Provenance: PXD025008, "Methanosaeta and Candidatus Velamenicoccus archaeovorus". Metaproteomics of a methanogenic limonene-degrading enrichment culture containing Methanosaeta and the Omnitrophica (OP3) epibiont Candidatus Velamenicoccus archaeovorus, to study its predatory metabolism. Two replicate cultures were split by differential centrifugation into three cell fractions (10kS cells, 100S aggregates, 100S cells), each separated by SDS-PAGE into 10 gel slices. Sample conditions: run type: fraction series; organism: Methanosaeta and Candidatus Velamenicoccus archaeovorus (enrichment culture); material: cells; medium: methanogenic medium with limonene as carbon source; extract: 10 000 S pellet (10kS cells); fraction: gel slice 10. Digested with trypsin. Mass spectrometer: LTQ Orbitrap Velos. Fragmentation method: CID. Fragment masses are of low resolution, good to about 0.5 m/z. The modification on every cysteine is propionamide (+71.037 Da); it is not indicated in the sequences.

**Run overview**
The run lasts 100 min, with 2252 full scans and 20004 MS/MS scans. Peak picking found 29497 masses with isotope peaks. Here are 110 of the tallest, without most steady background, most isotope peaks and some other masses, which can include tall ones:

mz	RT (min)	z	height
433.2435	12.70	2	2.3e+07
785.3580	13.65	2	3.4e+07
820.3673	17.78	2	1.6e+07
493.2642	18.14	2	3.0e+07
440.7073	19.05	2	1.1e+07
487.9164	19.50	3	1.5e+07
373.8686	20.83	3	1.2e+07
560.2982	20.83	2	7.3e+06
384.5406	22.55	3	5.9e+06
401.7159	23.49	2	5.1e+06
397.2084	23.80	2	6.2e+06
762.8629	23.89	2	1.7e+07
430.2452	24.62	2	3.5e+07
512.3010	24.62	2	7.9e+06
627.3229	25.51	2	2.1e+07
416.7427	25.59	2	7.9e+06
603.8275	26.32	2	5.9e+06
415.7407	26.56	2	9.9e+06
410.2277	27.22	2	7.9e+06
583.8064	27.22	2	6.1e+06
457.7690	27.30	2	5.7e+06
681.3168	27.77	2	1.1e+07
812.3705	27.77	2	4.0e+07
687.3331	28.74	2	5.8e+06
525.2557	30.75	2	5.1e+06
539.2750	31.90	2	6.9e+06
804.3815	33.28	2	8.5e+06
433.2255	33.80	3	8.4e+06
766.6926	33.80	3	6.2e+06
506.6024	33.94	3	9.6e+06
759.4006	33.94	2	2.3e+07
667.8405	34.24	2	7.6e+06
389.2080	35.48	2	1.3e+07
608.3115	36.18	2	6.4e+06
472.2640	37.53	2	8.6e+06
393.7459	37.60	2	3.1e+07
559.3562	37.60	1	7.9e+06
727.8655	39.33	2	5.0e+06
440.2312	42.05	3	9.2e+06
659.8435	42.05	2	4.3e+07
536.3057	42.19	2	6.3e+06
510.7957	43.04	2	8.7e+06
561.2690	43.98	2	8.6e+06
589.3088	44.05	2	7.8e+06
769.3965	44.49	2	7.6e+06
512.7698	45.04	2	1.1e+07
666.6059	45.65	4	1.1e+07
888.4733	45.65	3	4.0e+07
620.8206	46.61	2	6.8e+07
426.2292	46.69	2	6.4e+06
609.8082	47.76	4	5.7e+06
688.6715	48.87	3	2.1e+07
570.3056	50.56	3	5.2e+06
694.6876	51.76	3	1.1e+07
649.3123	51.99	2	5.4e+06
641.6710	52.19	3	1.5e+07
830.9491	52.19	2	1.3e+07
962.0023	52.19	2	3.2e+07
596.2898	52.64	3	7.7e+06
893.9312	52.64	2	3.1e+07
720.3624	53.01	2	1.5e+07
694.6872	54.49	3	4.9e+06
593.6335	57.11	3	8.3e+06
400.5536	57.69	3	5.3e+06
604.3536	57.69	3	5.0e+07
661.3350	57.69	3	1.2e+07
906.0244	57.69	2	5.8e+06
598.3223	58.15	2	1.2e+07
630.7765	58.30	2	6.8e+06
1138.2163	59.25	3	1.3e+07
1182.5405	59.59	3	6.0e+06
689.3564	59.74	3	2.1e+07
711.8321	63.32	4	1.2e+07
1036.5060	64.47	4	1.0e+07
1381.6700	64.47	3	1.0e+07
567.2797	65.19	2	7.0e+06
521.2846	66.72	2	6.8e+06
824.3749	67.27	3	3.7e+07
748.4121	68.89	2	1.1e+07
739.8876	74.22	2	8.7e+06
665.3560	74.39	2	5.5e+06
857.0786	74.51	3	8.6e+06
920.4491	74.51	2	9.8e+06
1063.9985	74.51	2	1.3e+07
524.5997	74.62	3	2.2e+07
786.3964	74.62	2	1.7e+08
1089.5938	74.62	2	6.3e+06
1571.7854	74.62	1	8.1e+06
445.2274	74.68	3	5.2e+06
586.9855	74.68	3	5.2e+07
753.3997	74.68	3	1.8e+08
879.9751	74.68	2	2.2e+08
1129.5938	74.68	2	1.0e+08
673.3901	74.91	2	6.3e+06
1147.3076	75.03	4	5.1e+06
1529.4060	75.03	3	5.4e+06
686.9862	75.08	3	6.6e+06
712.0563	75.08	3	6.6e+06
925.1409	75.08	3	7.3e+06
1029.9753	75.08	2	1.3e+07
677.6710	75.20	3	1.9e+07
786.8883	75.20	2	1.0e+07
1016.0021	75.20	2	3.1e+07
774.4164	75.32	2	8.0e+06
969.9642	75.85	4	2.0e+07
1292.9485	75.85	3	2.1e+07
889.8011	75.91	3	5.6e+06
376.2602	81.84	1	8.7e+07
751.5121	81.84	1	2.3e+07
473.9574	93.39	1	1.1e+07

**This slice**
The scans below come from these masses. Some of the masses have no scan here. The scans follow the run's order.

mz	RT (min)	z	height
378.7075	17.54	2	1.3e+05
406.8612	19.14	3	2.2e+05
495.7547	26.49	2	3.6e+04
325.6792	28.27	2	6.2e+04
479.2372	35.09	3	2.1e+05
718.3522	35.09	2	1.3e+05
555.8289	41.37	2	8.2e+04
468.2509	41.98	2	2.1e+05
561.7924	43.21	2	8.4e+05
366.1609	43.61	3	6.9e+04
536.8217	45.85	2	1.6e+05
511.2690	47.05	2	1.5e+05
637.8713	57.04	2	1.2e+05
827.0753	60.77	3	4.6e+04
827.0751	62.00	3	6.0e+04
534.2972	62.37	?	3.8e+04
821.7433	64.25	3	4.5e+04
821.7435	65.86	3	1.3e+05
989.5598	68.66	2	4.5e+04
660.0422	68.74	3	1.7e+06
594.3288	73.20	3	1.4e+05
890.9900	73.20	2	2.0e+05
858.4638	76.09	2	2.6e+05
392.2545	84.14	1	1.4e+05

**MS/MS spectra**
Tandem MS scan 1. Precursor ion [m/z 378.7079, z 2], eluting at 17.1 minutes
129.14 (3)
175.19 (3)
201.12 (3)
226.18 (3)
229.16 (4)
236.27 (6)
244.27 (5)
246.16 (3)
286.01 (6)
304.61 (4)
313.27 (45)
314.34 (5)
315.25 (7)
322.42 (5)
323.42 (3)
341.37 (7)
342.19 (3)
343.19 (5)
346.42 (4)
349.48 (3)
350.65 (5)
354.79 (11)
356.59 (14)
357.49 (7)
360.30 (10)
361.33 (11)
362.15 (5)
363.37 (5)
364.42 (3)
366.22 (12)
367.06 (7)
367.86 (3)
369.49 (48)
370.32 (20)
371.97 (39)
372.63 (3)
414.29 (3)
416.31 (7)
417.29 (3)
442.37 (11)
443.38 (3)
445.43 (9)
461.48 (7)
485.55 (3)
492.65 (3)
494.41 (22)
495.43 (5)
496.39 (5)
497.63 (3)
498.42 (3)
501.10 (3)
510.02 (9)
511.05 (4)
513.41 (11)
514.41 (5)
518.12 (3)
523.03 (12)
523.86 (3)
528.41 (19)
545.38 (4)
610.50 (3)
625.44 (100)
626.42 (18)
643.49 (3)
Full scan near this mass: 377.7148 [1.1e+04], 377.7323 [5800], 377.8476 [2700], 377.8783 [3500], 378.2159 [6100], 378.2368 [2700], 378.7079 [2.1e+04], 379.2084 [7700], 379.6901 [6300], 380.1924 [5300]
What each peak is: y2+ +PK at 244.27; y5+ +NVA at 528.41; y6+ +P at 625.44; y6++ at 313.27; b2+ +MP at 229.16; b3+ +N at 343.19; b4+ +V at 442.37; b5+ +A at 513.41; y1-H2O+ at 129.14; a2+ at 201.12; prec-H2O++ at 369.49; b4+ M+1 at 443.38; b5+ M+1 at 514.41; y6+ M+1 at 626.42
Best match: MPNVAPK
Confidence: 0.99
Also possible: none found

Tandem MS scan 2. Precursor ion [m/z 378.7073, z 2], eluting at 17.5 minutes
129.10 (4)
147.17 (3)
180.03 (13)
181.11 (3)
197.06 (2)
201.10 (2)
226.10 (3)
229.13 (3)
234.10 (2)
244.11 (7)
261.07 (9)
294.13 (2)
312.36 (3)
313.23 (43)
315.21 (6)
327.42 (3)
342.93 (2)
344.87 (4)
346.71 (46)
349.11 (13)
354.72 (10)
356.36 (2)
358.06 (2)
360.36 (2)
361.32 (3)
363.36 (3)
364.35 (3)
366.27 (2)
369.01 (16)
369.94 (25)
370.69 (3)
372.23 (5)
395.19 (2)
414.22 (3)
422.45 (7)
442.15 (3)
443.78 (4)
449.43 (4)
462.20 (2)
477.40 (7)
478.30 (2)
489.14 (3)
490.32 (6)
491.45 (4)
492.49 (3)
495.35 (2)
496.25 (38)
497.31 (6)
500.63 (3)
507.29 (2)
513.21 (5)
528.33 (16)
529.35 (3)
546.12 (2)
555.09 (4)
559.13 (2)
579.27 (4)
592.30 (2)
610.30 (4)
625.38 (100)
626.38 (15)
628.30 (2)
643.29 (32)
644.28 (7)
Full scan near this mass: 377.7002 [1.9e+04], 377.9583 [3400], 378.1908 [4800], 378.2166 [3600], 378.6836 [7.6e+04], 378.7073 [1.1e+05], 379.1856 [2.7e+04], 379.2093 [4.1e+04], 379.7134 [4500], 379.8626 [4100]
Same precursor as scan 1 and at about the same time. Recurring here: scan 1's b2+, b4+, b5+, y2+, y5+, y6+ and y6++.
What each peak is: y1+ +K at 147.17; y2+ +P at 244.11; y5+ +NVA at 528.33; y6+ +P at 625.38; y6++ at 313.23; b2+ +MP at 229.13; b4+ +NV at 442.15; b5+ +A at 513.21; b6+ +P at 610.30; y1-H2O+ at 129.10; b5-NH3+ at 496.25; b6-H2O+ at 592.30; a2+ at 201.10; prec-H2O++ at 369.94; b5-NH3+ M+1 at 497.31; y5+ M+1 at 529.35; y6+ M+1 at 626.38
Best match: MPNVAPK
Confidence: 0.99
Also possible: none found

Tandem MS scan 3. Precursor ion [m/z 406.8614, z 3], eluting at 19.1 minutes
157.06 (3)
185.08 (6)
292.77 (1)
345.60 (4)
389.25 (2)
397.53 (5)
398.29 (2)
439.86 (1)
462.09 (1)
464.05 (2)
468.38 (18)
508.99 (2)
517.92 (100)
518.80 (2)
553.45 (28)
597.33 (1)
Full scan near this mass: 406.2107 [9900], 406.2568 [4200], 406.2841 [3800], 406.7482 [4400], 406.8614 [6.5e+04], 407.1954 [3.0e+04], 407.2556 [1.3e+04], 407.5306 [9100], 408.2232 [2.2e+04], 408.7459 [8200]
What each peak is: y8++ at 468.38; y9++ +V at 517.92; y9+++ at 345.60; y10++ +A at 553.45; b2+ +IA at 185.08
Best match: IAVGCDHGGYR
Confidence: 0.90
Also possible: none found

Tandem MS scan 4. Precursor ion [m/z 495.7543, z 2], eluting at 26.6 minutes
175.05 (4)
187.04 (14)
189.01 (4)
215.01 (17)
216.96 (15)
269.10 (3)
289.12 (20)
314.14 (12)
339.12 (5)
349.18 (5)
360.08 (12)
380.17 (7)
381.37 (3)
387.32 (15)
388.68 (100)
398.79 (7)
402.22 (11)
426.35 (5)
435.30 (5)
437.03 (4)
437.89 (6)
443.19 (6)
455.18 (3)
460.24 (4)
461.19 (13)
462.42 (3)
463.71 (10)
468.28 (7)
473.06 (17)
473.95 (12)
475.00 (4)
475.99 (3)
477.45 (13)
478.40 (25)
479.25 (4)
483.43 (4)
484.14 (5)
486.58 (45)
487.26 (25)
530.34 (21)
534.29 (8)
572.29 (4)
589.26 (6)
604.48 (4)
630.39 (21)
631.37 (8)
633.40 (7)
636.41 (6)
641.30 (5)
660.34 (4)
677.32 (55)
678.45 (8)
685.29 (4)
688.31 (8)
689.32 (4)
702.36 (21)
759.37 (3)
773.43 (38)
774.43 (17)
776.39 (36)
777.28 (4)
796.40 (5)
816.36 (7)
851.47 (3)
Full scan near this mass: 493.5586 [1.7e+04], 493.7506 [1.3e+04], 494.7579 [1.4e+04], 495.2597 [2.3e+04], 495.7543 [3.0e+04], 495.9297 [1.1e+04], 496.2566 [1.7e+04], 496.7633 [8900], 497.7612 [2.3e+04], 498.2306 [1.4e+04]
What each peak is: y1+ +R at 175.05; y2+ +N at 289.12; y3+ +L at 402.22; y4+ +Q at 530.34; y5+ +M[Oxidation] at 677.32; y5++ at 339.12; y6+ +V at 776.39; y6++ at 388.68; b2+ +DV at 215.01; b3+ +V at 314.14; b4+ +M[Oxidation] at 461.19; b5+ +Q at 589.26; b6+ +L at 702.36; b7+ +N at 816.36; y5-NH3+ at 660.34; y6-NH3+ at 759.37; b4-H2O+ at 443.19; b5-NH3+ at 572.29; b6-NH3+ at 685.29; a2+ at 187.04; prec-H2O++ at 486.58; y5+ M+1 at 678.45; y6+ M+1 at 777.28
Best match: DVVM[Oxidation]QLNR
Confidence: 0.98
Also possible: none found

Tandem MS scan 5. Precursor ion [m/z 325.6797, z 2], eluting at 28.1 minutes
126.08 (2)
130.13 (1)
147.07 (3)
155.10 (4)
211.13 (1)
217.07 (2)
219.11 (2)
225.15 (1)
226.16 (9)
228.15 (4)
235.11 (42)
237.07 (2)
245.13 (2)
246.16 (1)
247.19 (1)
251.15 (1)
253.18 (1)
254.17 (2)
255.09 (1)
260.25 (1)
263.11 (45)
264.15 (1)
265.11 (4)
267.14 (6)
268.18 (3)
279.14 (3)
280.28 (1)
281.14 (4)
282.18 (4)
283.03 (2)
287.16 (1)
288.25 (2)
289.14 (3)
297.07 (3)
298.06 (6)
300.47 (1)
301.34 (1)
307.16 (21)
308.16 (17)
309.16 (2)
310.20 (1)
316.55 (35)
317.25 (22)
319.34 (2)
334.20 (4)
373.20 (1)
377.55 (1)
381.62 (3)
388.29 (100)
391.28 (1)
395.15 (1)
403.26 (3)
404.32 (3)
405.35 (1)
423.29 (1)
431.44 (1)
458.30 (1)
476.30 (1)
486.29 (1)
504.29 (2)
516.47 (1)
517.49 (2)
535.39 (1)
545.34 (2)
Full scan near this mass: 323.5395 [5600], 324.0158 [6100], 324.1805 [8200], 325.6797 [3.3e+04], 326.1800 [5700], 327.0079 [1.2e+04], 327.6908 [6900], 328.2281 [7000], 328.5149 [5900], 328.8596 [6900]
What each peak is: no assignments
Best match: no reliable match

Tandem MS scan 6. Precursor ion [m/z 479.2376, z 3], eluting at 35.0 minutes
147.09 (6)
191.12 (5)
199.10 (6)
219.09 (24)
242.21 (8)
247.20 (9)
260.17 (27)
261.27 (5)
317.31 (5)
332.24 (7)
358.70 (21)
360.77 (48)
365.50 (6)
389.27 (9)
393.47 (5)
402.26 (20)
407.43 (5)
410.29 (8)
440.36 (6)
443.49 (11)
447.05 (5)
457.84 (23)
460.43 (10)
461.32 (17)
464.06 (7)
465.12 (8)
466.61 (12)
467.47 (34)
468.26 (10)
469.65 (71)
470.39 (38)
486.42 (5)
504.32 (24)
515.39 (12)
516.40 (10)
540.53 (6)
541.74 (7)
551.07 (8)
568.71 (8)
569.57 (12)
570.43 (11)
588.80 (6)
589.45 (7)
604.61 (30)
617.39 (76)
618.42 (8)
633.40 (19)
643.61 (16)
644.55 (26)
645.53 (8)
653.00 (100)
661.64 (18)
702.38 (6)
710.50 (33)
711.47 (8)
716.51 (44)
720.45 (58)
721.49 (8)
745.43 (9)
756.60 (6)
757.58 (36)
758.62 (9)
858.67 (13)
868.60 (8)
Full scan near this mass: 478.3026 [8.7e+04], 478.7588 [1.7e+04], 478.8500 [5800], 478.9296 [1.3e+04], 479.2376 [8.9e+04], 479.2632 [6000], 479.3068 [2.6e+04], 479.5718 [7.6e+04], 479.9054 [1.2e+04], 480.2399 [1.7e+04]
What each peak is: y2+ +KI at 260.17; y3+ +E at 389.27; y4+ +D at 504.32; y5+ +E at 633.40; y5++ at 317.31; y6+ +S at 720.45; y6++ at 360.77; y7++ +V at 410.29; y9++ +EM at 540.53; b5+ at 617.39; b6+ +V at 716.51; b6++ at 358.70; b7++ +S at 402.26; b10++ +EDE at 588.80; b11++ +K at 653.00; y2-H2O+ at 242.21; y6-H2O+ at 702.38; b8-H2O++ at 457.84; b9-H2O++ at 515.39; b5+ M+1 at 618.42; y6+ M+1 at 721.49
Best match: KDIEMVSEDEKI
Confidence: 0.99
Also possible: none found

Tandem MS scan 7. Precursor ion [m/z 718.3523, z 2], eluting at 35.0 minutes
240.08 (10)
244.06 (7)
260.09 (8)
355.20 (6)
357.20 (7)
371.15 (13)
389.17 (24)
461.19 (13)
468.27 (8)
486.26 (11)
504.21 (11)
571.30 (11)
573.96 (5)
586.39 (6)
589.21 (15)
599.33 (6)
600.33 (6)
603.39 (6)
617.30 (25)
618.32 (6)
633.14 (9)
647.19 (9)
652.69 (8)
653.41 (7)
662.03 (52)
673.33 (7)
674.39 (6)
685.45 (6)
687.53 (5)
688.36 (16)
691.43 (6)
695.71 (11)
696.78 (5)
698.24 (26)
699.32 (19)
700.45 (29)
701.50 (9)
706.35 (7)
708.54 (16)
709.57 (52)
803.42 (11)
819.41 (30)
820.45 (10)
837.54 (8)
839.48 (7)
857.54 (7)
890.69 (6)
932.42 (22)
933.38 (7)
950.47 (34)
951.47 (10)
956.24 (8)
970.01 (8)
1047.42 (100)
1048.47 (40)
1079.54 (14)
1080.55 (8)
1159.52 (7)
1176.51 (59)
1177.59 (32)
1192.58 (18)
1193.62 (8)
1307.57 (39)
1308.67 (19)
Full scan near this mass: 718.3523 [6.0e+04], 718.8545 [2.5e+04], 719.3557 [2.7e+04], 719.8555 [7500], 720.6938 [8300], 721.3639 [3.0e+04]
The same neutral mass as scan 6, in a different charge state and at about the same time. Shared peaks include that scan's b5+, y2+, y3+ and y4+.
What each peak is: y2+ +KI at 260.09; y3+ +E at 389.17; y4+ +D at 504.21; y7+ +VSE at 819.41; y8+ +M at 950.47; y9+ +E at 1079.54; y10+ +I at 1192.58; y11+ +D at 1307.57; b2+ +KD at 244.06; b3+ +I at 357.20; b4+ +E at 486.26; b5+ +M at 617.30; b7+ +VS at 803.42; b8+ +E at 932.42; b9+ +D at 1047.42; b10+ +E at 1176.51; y3-H2O+ at 371.15; b4-H2O+ at 468.27; b5-H2O+ at 599.33; b10-NH3+ at 1159.52; a6+ at 688.36; a5+ or b10++ at 589.21; prec-H2O++ at 709.57; b5+ M+1 at 618.32; y7+ M+1 at 820.45; y8+ M+1 at 951.47; b9+ M+1 at 1048.47; y9+ M+1 at 1080.55; b10+ M+1 at 1177.59; y10+ M+1 at 1193.62; y11+ M+1 at 1308.67
Best match: KDIEMVSEDEKI
Confidence: 0.99
Also possible: none found

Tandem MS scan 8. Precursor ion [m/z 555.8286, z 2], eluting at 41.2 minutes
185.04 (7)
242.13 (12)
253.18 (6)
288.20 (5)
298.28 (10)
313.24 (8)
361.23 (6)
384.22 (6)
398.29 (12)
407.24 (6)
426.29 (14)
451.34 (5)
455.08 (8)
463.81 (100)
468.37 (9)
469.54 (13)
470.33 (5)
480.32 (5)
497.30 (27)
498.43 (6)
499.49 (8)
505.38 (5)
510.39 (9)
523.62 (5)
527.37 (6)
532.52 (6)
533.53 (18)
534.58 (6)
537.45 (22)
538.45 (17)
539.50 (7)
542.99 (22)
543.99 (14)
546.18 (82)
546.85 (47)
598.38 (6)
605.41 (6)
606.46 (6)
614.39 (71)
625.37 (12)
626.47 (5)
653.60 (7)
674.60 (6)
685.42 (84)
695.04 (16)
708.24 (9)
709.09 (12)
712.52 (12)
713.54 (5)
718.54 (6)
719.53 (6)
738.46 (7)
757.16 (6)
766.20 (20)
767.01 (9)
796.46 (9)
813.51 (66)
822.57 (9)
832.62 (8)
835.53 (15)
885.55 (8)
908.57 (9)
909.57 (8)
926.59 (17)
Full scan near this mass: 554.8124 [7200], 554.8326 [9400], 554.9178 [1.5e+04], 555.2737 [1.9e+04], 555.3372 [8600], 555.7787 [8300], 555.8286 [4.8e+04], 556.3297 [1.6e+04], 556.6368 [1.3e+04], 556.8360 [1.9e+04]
What each peak is: y6+ at 614.39; y7+ +A at 685.42; y8+ +Q at 813.51; y8++ at 407.24; y9+ +I at 926.59; y9++ at 463.81; b2+ +LA at 185.04; b3+ +I at 298.28; b4+ +Q at 426.29; b5+ +A at 497.30; b8+ +PDI at 822.57; y4-H2O+ at 384.22; y8-NH3+ at 796.46; y9-H2O+ at 908.57; b5-NH3+ at 480.32; a4+ at 398.29; prec-H2O++ at 546.85; b5+ M+1 at 498.43
Best match: LAIQAPDIAAK
Confidence: 0.98
Also possible: none found

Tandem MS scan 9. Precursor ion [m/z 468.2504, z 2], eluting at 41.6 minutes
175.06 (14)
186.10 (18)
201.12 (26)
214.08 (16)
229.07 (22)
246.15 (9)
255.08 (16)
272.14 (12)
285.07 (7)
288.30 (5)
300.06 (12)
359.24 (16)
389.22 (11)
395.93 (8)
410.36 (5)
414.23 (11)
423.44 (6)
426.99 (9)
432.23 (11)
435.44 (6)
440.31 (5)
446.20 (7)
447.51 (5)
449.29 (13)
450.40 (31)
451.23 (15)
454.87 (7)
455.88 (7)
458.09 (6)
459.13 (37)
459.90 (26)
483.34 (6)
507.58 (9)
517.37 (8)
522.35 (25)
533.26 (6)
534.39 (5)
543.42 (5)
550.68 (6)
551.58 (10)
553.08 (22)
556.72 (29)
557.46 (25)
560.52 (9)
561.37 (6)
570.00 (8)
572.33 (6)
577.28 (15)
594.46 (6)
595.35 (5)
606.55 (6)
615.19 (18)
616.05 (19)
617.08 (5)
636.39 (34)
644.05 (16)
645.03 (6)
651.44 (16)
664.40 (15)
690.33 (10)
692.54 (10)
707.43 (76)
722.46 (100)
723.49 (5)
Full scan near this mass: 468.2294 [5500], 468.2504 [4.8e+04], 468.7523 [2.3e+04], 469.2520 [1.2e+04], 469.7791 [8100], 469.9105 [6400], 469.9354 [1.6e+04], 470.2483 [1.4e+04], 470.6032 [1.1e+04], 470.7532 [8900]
What each peak is: y1+ +R at 175.06; y2+ +A at 246.15; y3+ +I at 359.24; y4+ +Y at 522.35; y5+ +N at 636.39; y6+ +A at 707.43; b2+ +DL at 229.07; b3+ +A at 300.06; b4+ +N at 414.23; b5+ +Y at 577.28; b6+ +I at 690.33; a2+ at 201.12; a3+ at 272.14; prec-H2O++ at 459.13
Best match: DLANYIAR
Confidence: 0.99
Also possible: none found

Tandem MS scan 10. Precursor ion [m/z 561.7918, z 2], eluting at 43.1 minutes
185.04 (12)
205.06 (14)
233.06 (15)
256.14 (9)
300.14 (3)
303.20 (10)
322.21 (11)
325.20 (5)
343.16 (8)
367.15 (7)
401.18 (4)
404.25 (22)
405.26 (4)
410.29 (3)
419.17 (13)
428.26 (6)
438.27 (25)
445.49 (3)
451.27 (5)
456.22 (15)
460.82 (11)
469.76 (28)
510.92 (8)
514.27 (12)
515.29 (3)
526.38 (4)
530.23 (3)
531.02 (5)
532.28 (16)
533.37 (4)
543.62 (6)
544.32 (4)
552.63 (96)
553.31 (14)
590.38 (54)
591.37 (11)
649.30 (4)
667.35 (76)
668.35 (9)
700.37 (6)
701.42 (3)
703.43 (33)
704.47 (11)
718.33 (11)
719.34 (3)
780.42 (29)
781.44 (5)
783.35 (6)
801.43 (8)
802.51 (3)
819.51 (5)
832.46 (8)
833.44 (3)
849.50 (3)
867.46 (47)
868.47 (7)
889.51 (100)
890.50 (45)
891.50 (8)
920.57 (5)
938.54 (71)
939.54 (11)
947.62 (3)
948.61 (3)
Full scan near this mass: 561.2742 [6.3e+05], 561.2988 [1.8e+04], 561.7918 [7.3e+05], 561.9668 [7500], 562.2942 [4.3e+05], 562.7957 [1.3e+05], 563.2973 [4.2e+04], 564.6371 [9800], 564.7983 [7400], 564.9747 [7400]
What each peak is: y2+ +FR at 322.21; y3+ +E at 451.27; y5+ +DT at 667.35; y6+ +I at 780.42; y7+ +S at 867.46; y8+ +A at 938.54; y8++ at 469.76; y9++ +L at 526.38; b2+ +AL at 185.04; b3+ +A at 256.14; b4+ +S at 343.16; b5+ +I at 456.22; b8+ +DTE at 801.43; y5-H2O+ at 649.30; y7-H2O+ at 849.50; y8-H2O++ at 460.82; b4-H2O+ at 325.20; b5-H2O+ at 438.27; b8-H2O+ at 783.35; prec-H2O++ at 552.63; y5+ M+1 at 668.35; y6+ M+1 at 781.44; b8+ M+1 at 802.51; y7+ M+1 at 868.47; y8+ M+1 at 939.54
Best match: ALASIDTEFR
Confidence: 0.99
Also possible: none found

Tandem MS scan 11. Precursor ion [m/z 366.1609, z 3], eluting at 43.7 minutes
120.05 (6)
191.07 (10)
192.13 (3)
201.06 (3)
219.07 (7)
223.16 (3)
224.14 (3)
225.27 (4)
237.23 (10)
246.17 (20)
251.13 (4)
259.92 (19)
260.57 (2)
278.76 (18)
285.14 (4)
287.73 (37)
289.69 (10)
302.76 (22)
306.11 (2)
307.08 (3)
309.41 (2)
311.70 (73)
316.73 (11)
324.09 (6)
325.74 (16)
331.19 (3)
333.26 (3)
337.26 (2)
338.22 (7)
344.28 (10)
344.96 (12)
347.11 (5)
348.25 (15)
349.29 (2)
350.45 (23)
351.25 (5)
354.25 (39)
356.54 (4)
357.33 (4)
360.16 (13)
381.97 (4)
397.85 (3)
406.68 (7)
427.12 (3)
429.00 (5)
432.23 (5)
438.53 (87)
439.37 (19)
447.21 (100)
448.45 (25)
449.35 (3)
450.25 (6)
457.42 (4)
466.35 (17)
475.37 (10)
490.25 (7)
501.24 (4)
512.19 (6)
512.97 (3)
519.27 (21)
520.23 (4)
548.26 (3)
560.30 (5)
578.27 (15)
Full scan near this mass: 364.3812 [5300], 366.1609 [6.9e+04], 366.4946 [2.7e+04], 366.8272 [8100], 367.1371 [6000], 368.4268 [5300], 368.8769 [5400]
What each peak is: y2+ +GF at 223.16; y3+ +H at 360.16; y4+ +S at 447.21; y5+ +M at 578.27; y5++ at 289.69; y8++ +HFS at 475.37; b2+ +FH at 285.14; b3+ +F at 432.23; b4+ +S at 519.27; b5++ +M at 325.74; b5-H2O++ at 316.73; b8++ or y8-H2O++ at 466.35; b4+ M+1 at 520.23
Best match: FHFSMSHGF
Confidence: 0.99
Also possible: none found

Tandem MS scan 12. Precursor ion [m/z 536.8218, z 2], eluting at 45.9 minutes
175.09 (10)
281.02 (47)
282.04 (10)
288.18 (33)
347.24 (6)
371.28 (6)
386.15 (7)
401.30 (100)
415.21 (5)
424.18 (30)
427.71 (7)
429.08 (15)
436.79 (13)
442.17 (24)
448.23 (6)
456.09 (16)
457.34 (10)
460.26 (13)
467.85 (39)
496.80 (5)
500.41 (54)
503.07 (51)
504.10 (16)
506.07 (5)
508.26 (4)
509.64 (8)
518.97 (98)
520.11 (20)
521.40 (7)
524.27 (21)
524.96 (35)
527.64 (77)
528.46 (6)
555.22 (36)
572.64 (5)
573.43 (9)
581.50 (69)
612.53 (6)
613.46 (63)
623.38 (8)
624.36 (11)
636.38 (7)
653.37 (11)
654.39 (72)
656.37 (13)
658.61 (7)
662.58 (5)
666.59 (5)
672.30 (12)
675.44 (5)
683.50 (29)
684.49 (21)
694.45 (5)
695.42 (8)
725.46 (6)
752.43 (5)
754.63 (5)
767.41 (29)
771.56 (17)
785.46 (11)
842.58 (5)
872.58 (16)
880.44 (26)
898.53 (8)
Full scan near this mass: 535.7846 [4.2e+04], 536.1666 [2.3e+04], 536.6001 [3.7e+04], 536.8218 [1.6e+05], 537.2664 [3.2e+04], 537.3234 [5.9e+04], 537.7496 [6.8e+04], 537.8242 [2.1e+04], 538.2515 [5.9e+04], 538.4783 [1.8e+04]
What each peak is: y1+ +R at 175.09; y2+ +I at 288.18; y3+ +L at 401.30; y4+ +V at 500.41; y5+ +L at 613.46; y6+ +A at 684.49; y7+ +S at 771.56; y8+ +T at 872.58; y8++ at 436.79; b5+ at 460.26; b6+ +L at 573.43; b7+ +V at 672.30; b8+ +L at 785.46; b9+ +I at 898.53; b4-H2O+ at 371.28; b5-H2O+ at 442.17; b7-H2O+ at 654.39; b8-H2O+ at 767.41; b9-H2O+ at 880.44; prec-H2O++ at 527.64
Best match: EATSALVLIR
Confidence: 0.99
Also possible: none found

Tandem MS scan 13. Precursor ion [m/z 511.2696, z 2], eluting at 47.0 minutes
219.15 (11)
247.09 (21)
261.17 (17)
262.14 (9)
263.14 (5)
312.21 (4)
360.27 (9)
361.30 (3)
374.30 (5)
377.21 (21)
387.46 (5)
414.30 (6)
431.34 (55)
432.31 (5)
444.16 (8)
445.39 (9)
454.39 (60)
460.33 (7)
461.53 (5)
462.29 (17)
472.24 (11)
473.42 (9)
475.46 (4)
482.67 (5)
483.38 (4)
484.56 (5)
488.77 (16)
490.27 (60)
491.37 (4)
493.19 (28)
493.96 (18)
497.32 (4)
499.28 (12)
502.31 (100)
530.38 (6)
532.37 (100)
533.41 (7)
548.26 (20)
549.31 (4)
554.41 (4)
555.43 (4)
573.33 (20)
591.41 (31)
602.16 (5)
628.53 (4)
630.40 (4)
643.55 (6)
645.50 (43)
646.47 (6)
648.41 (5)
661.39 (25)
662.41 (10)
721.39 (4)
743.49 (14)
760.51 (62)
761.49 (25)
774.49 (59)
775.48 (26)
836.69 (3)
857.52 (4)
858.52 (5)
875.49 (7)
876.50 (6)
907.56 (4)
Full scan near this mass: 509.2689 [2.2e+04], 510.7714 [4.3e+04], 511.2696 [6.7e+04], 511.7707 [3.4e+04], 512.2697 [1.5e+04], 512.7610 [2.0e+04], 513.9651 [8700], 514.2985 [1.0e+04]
What each peak is: y2+ +NK at 261.17; y3+ +L at 374.30; y4+ +G at 431.34; y5+ +T at 532.37; y6+ +L at 645.50; y7+ +D at 760.51; y8+ +F at 907.56; y8++ at 454.39; b3+ +GGF at 262.14; b4+ +D at 377.21; b5+ +L at 490.27; b6+ +T at 591.41; b7+ +G at 648.41; b8+ +L at 761.49; b9+ +N at 875.49; y4-NH3+ at 414.30; y6-NH3+ at 628.53; y8-H2O++ at 445.39; b5-H2O+ at 472.24; b6-H2O+ at 573.33; b7-H2O+ at 630.40; b9-H2O+ at 857.52; b9-NH3+ at 858.52; a5+ at 462.29; b8-H2O+ or y7-NH3+ at 743.49; prec-H2O++ at 502.31; y4+ M+1 at 432.31; b5+ M+1 at 491.37; y5+ M+1 at 533.41; y6+ M+1 at 646.47
Best match: GGFDLTGLNK
Confidence: 0.99
Also possible: none found

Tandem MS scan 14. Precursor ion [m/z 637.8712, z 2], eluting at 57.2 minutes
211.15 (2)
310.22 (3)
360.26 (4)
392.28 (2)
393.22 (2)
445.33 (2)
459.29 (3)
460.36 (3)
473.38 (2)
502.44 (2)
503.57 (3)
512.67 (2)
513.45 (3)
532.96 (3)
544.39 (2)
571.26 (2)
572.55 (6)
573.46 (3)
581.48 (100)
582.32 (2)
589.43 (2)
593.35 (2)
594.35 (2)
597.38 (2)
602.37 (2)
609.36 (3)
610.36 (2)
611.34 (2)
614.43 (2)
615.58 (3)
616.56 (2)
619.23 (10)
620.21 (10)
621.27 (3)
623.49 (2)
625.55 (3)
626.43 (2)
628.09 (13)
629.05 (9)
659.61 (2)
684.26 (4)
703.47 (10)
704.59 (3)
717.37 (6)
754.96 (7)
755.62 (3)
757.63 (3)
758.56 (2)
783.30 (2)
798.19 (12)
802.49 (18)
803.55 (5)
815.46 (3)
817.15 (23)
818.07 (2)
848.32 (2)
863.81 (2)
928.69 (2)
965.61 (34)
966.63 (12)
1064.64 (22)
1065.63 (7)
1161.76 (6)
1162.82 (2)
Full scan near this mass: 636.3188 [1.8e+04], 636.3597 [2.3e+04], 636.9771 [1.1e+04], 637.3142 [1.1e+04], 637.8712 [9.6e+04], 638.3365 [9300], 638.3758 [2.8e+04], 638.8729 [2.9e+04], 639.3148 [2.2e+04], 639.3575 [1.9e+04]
What each peak is: y4+ at 460.36; y5+ +E at 589.43; y6+ +N at 703.47; y7+ +V at 802.49; y8+ +Y at 965.61; y9+ +V at 1064.64; y9++ at 532.96; y10+ +P at 1161.76; y10++ at 581.48; b3+ +IPV at 310.22; b4+ +Y at 473.38; b7+ +VNE at 815.46; b8+ +L at 928.69; a4+ at 445.33; a5+ at 544.39; y6+ M+1 at 704.59; y7+ M+1 at 803.55; y8+ M+1 at 966.63; y9+ M+1 at 1065.63; y10+ M+1 at 1162.82
Best match: IPVYVNELLSK
Confidence: 0.99
Also possible: none found

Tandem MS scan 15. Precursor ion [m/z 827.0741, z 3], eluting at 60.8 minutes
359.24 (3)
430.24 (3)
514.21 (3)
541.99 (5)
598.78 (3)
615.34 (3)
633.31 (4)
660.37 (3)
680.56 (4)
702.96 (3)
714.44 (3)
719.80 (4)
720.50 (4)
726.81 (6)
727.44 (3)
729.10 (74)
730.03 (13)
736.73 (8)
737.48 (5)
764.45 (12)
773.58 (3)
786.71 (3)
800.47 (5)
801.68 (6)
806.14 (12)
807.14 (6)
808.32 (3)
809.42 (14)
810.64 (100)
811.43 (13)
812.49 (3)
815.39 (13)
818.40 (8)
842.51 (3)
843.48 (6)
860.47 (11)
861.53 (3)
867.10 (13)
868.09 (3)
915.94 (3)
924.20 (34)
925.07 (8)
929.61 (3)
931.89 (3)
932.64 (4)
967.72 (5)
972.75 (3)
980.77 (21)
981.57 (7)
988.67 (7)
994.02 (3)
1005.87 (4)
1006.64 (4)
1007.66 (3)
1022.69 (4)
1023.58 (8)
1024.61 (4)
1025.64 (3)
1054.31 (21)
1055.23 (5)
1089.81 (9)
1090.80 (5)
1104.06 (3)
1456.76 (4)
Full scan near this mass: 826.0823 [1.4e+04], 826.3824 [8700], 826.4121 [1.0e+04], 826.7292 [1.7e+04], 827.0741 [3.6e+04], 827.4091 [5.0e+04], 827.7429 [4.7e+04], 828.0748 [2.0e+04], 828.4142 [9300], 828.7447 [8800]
What each peak is: y3+ +PSR at 359.24; y4+ +A at 430.24; y6+ +MV at 660.37; y7+ +I at 773.58; y11++ at 598.78; y12++ +Y at 680.56; y13+ +P at 1456.76; y13++ at 729.10; y14++ +Y at 810.64; y15++ +I at 867.10; y16++ +N at 924.20; y17++ +L at 980.77; y18++ +M[Oxidation] at 1054.31; y19++ +A at 1089.81; y20+++ +L at 764.45; b6+ at 633.31; b8+ +NI at 860.47; b9+ +Y at 1023.58; b6-H2O+ at 615.34; b8-H2O+ at 842.51; b8-NH3+ at 843.48; b8+ M+1 at 861.53; b9+ M+1 at 1024.61
Best match: TSLAM[Oxidation]LNIYPYNN[Deamidated]GHIMVAPSR
Confidence: 0.90
Also possible: none found

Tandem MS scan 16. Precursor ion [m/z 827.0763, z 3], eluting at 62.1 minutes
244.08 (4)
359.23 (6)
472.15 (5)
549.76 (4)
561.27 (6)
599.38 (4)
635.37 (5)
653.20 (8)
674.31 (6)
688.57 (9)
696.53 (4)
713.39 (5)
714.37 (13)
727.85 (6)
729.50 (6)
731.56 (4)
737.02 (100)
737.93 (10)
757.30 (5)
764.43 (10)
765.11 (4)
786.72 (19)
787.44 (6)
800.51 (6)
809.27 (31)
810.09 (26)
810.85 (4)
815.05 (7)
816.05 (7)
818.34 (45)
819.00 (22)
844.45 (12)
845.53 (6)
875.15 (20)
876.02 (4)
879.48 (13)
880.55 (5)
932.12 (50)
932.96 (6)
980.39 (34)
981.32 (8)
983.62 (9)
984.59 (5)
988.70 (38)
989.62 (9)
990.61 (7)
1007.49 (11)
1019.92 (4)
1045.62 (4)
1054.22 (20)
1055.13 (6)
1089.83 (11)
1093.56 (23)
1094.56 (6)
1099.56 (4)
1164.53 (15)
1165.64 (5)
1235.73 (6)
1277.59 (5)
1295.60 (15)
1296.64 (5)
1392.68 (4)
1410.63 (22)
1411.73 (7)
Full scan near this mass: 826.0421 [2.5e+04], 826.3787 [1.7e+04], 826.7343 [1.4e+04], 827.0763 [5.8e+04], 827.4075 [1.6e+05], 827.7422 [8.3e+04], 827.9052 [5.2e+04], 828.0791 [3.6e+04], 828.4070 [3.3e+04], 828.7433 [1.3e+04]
The same precursor as scan 15. A modification may sit on another residue here, which would move the fragments between the two sites. Shared peaks include scan 15's y3+, y18++, y19++ and y20+++.
What each peak is: y3+ +PSR at 359.23; y9+ at 983.62; y10++ +N[Deamidated] at 549.76; y12++ +YN at 688.57; y13++ +P at 737.02; y14++ +Y at 818.34; y15++ +I at 875.15; y16++ +N at 932.12; y17++ +L at 988.70; y18++ +M at 1054.22; y19++ +A at 1089.83; y20+++ +L at 764.43; b7+ at 731.56; b8+ +I at 844.45; b9+ +Y at 1007.49; y2-H2O+ at 244.08; y13-H2O++ at 727.85; b6-H2O+ at 599.38; b7-H2O+ at 713.39; b7-NH3+ at 714.37; b8+ M+1 at 845.53; y9+ M+1 at 984.59
Best match: TSLAMLNIYPYNN[Deamidated]GHIM[Oxidation]VAPSR
Confidence: 0.90
Also possible: none found

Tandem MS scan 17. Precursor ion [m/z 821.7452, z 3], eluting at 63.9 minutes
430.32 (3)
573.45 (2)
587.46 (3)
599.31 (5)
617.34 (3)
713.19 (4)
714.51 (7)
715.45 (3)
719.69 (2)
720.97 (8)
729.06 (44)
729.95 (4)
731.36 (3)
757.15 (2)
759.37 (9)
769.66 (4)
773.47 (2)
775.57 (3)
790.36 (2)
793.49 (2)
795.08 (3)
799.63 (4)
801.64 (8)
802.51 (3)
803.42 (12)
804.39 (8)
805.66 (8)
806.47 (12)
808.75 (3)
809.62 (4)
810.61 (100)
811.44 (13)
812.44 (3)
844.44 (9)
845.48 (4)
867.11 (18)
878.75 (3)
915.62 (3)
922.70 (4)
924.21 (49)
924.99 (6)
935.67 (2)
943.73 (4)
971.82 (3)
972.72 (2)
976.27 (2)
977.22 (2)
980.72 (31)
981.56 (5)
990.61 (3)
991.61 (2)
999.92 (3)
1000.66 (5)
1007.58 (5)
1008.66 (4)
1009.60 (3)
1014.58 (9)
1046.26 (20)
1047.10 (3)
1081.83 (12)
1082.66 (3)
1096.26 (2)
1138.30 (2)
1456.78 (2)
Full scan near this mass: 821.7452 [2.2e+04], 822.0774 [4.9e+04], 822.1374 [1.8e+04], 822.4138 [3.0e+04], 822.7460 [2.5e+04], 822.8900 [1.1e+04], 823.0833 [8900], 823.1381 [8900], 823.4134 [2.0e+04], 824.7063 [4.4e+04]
Compared with scan 15, the neutral mass is about 15.99 Da lighter. The peaks in common include that scan's y4+, y7+, y13+, y13++, y14++, y15++, y16++ and y17++. Moved by the same mass, divided by the ion's charge: scan 15's b6+ to 617.34, b8+ to 844.44, b9+ to 1007.58, y18++ to 1046.26, y19++ to 1081.83.
What each peak is: y4+ at 430.32; y7+ +IMV at 773.47; y13+ at 1456.78; y13++ at 729.06; y14++ +Y at 810.61; y15++ +I at 867.11; y16++ +N at 924.21; y17++ +L at 980.72; y18++ +M at 1046.26; y19++ +A at 1081.83; y20++ +L at 1138.30; y20+++ at 759.37; b6+ at 617.34; b7+ +N at 731.36; b8+ +I at 844.44; b9+ +Y at 1007.58; y14-H2O++ at 801.64; b8+ M+1 at 845.48; b9+ M+1 at 1008.66
Best match: TSLAMLNIYPYNN[Deamidated]GHIMVAPSR
Confidence: 0.95
Also possible: none found

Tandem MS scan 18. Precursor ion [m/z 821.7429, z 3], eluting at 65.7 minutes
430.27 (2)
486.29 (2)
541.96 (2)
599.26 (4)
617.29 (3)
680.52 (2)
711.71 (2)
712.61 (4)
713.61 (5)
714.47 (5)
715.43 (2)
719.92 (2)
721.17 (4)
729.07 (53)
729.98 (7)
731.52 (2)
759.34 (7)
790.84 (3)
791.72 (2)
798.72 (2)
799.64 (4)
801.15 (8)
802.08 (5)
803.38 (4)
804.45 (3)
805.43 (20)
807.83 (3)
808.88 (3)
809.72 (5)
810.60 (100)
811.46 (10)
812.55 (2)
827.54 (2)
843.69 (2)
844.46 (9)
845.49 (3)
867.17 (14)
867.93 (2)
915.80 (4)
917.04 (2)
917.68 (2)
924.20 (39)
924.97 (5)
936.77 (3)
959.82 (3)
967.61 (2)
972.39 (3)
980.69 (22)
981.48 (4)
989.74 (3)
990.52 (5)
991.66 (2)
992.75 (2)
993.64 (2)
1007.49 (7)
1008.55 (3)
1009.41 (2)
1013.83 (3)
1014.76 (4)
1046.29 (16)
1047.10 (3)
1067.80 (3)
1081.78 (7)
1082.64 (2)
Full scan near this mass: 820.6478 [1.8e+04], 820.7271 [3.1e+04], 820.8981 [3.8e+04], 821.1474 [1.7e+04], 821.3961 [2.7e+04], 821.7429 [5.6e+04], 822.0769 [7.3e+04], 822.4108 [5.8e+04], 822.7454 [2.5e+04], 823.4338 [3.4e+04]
Same precursor as scan 17, but 2 min later. The peaks in common include that scan's b9+, y4+, y13++, y14++, y15++, y16++, y17++ and y18++.
What each peak is: y4+ at 430.27; y9+ at 967.61; y13++ at 729.07; y14++ +Y at 810.60; y15++ +I at 867.17; y16++ +N at 924.20; y17++ +L at 980.69; y18++ +M at 1046.29; b6+ at 617.29; b7+ +N at 731.52; b8+ +I at 844.46; b9+ +Y at 1007.49; b8+ M+1 at 845.49; b9+ M+1 at 1008.55
Best match: TSLAMLNIYPYNN[Deamidated]GHIMVAPSR
Confidence: 0.80
Also possible: none found

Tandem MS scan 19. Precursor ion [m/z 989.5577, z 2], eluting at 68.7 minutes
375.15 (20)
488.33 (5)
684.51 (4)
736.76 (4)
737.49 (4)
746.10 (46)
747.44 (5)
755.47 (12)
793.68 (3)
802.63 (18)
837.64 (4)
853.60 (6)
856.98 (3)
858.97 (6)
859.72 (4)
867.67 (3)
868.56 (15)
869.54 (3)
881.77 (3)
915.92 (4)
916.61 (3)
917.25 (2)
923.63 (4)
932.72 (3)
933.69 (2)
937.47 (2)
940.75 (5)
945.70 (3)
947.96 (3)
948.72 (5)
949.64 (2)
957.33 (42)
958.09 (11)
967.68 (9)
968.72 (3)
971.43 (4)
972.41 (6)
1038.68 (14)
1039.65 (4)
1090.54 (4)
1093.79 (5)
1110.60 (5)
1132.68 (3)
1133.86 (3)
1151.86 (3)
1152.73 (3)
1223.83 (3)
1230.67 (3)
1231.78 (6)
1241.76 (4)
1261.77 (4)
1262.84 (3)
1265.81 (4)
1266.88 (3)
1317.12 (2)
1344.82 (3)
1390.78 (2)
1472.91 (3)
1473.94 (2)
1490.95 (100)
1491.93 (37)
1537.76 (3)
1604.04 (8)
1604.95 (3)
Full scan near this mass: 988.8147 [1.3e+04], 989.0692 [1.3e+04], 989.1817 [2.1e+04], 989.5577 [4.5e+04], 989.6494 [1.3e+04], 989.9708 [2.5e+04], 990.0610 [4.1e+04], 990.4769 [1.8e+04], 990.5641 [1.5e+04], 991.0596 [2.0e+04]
What each peak is: y6+ at 684.51; y7+ +A at 755.47; y8+ +I at 868.56; y9+ +V at 967.68; y10+ +A at 1038.68; y11+ +L at 1151.86; y12+ +N at 1265.81; y14+ +PQ at 1490.95; y14++ at 746.10; y15+ +L at 1604.04; y15++ at 802.63; y17++ +FL at 932.72; b3+ +NFL at 375.15; b4+ +L at 488.33; b10+ at 1110.60; b11+ +I at 1223.83; y7-H2O+ at 737.49; y14-H2O+ at 1472.91; y8+ M+1 at 869.54; y9+ M+1 at 968.72; y10+ M+1 at 1039.65; y11+ M+1 at 1152.73; y14+ M+1 at 1491.93; y15+ M+1 at 1604.95
Best match: NFLLPQNLAVIATDHALK
Confidence: 0.99
Also possible: none found

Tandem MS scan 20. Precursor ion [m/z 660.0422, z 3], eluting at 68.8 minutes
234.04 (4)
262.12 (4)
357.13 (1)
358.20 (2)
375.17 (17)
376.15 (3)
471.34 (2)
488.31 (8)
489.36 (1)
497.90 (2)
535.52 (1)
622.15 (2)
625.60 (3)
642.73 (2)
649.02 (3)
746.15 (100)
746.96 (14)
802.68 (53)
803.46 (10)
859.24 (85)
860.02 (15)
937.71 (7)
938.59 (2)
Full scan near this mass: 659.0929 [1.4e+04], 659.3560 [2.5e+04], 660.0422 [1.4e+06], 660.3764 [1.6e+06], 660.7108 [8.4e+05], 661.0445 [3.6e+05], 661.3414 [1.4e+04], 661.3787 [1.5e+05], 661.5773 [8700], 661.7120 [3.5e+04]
Same neutral mass as scan 19, at another charge and at about the same time. Shared peaks include that scan's b3+, b4+, y14++ and y15++.
What each peak is: y14++ at 746.15; y15++ +L at 802.68; y16++ +L at 859.24; y17+++ +F at 622.15; b2+ +NF at 262.12; b3+ +L at 375.17; b4+ +L at 488.31; a2+ at 234.04; b3+ M+1 at 376.15; b4+ M+1 at 489.36
Best match: NFLLPQNLAVIATDHALK
Confidence: 0.60
Also possible: none found

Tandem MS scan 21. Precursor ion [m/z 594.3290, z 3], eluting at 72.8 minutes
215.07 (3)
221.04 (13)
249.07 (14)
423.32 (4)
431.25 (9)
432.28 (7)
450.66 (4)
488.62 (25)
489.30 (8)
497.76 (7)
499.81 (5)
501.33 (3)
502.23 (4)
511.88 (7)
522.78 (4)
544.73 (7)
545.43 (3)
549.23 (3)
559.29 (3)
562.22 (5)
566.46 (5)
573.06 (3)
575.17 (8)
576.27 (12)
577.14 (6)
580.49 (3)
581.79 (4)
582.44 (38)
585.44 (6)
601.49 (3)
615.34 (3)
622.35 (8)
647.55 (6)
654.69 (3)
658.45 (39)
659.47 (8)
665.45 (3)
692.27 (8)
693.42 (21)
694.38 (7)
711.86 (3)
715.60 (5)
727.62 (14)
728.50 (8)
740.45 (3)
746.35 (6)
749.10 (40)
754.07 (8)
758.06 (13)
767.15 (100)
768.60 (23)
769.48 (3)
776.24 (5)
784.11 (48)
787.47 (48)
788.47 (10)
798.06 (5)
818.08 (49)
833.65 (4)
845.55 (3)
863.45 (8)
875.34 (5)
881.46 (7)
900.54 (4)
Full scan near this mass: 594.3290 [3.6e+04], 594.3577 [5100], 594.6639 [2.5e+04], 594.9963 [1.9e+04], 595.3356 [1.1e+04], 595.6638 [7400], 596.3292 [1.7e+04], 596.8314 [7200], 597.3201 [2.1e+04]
What each peak is: y5+ at 601.49; y6+ +G at 658.45; y7+ +E at 787.47; y8+ +I at 900.54; y9++ +T at 501.33; y11++ +AS at 580.49; y14++ +PLY at 767.15; b2+ +TF at 249.07; b5+ +PLY at 622.35; b6+ +A at 693.42; b8+ +ST at 881.46; b9++ +I at 497.76; b13++ at 711.86; b14++ +L at 768.60; b15++ +V at 818.08; y14-H2O++ at 758.06; b8-H2O+ at 863.45; a4+ at 431.25; y6+ M+1 at 659.47; b6+ M+1 at 694.38; y7+ M+1 at 788.47
Best match: TFPLYASTIEGIELVK
Confidence: 0.99
Also possible: none found

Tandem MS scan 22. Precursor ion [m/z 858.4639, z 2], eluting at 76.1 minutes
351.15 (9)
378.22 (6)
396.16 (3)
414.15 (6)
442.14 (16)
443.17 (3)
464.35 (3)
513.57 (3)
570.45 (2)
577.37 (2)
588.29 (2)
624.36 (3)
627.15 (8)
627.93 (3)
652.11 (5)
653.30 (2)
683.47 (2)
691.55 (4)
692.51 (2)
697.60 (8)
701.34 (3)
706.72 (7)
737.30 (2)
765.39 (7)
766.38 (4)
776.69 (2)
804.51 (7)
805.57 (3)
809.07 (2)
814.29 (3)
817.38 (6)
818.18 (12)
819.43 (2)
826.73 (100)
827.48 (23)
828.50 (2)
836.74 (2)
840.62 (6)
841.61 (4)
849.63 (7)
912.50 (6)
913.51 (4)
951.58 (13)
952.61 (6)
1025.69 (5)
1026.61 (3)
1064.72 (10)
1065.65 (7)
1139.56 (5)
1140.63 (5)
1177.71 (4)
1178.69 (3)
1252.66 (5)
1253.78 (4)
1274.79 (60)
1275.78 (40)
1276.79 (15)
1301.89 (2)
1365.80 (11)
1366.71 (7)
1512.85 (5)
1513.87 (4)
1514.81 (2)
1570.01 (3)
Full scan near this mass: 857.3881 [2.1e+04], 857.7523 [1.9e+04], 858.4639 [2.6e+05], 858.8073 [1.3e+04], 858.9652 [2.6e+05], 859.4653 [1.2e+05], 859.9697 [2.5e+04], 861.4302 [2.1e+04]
What each peak is: no assignments
Best match: no reliable match

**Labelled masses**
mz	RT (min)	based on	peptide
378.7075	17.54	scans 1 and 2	MPNVAPK
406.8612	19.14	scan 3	IAVGCDHGGYR
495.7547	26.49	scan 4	DVVM[Oxidation]QLNR
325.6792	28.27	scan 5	unassigned
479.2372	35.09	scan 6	KDIEMVSEDEKI
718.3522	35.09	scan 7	KDIEMVSEDEKI
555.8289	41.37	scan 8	LAIQAPDIAAK
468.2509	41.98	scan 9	DLANYIAR
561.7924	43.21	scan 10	ALASIDTEFR
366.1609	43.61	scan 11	FHFSMSHGF
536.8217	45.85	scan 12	EATSALVLIR
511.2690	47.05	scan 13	GGFDLTGLNK
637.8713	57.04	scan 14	IPVYVNELLSK
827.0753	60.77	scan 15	TSLAM[Oxidation]LNIYPYNN[Deamidated]GHIMVAPSR
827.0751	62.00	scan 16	TSLAMLNIYPYNN[Deamidated]GHIM[Oxidation]VAPSR
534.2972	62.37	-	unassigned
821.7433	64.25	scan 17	TSLAMLNIYPYNN[Deamidated]GHIMVAPSR
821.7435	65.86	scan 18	TSLAMLNIYPYNN[Deamidated]GHIMVAPSR (uncertain)
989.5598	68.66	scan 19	NFLLPQNLAVIATDHALK
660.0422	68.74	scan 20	NFLLPQNLAVIATDHALK (uncertain)
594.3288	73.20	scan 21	TFPLYASTIEGIELVK
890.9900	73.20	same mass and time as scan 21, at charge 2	TFPLYASTIEGIELVK
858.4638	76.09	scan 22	unassigned
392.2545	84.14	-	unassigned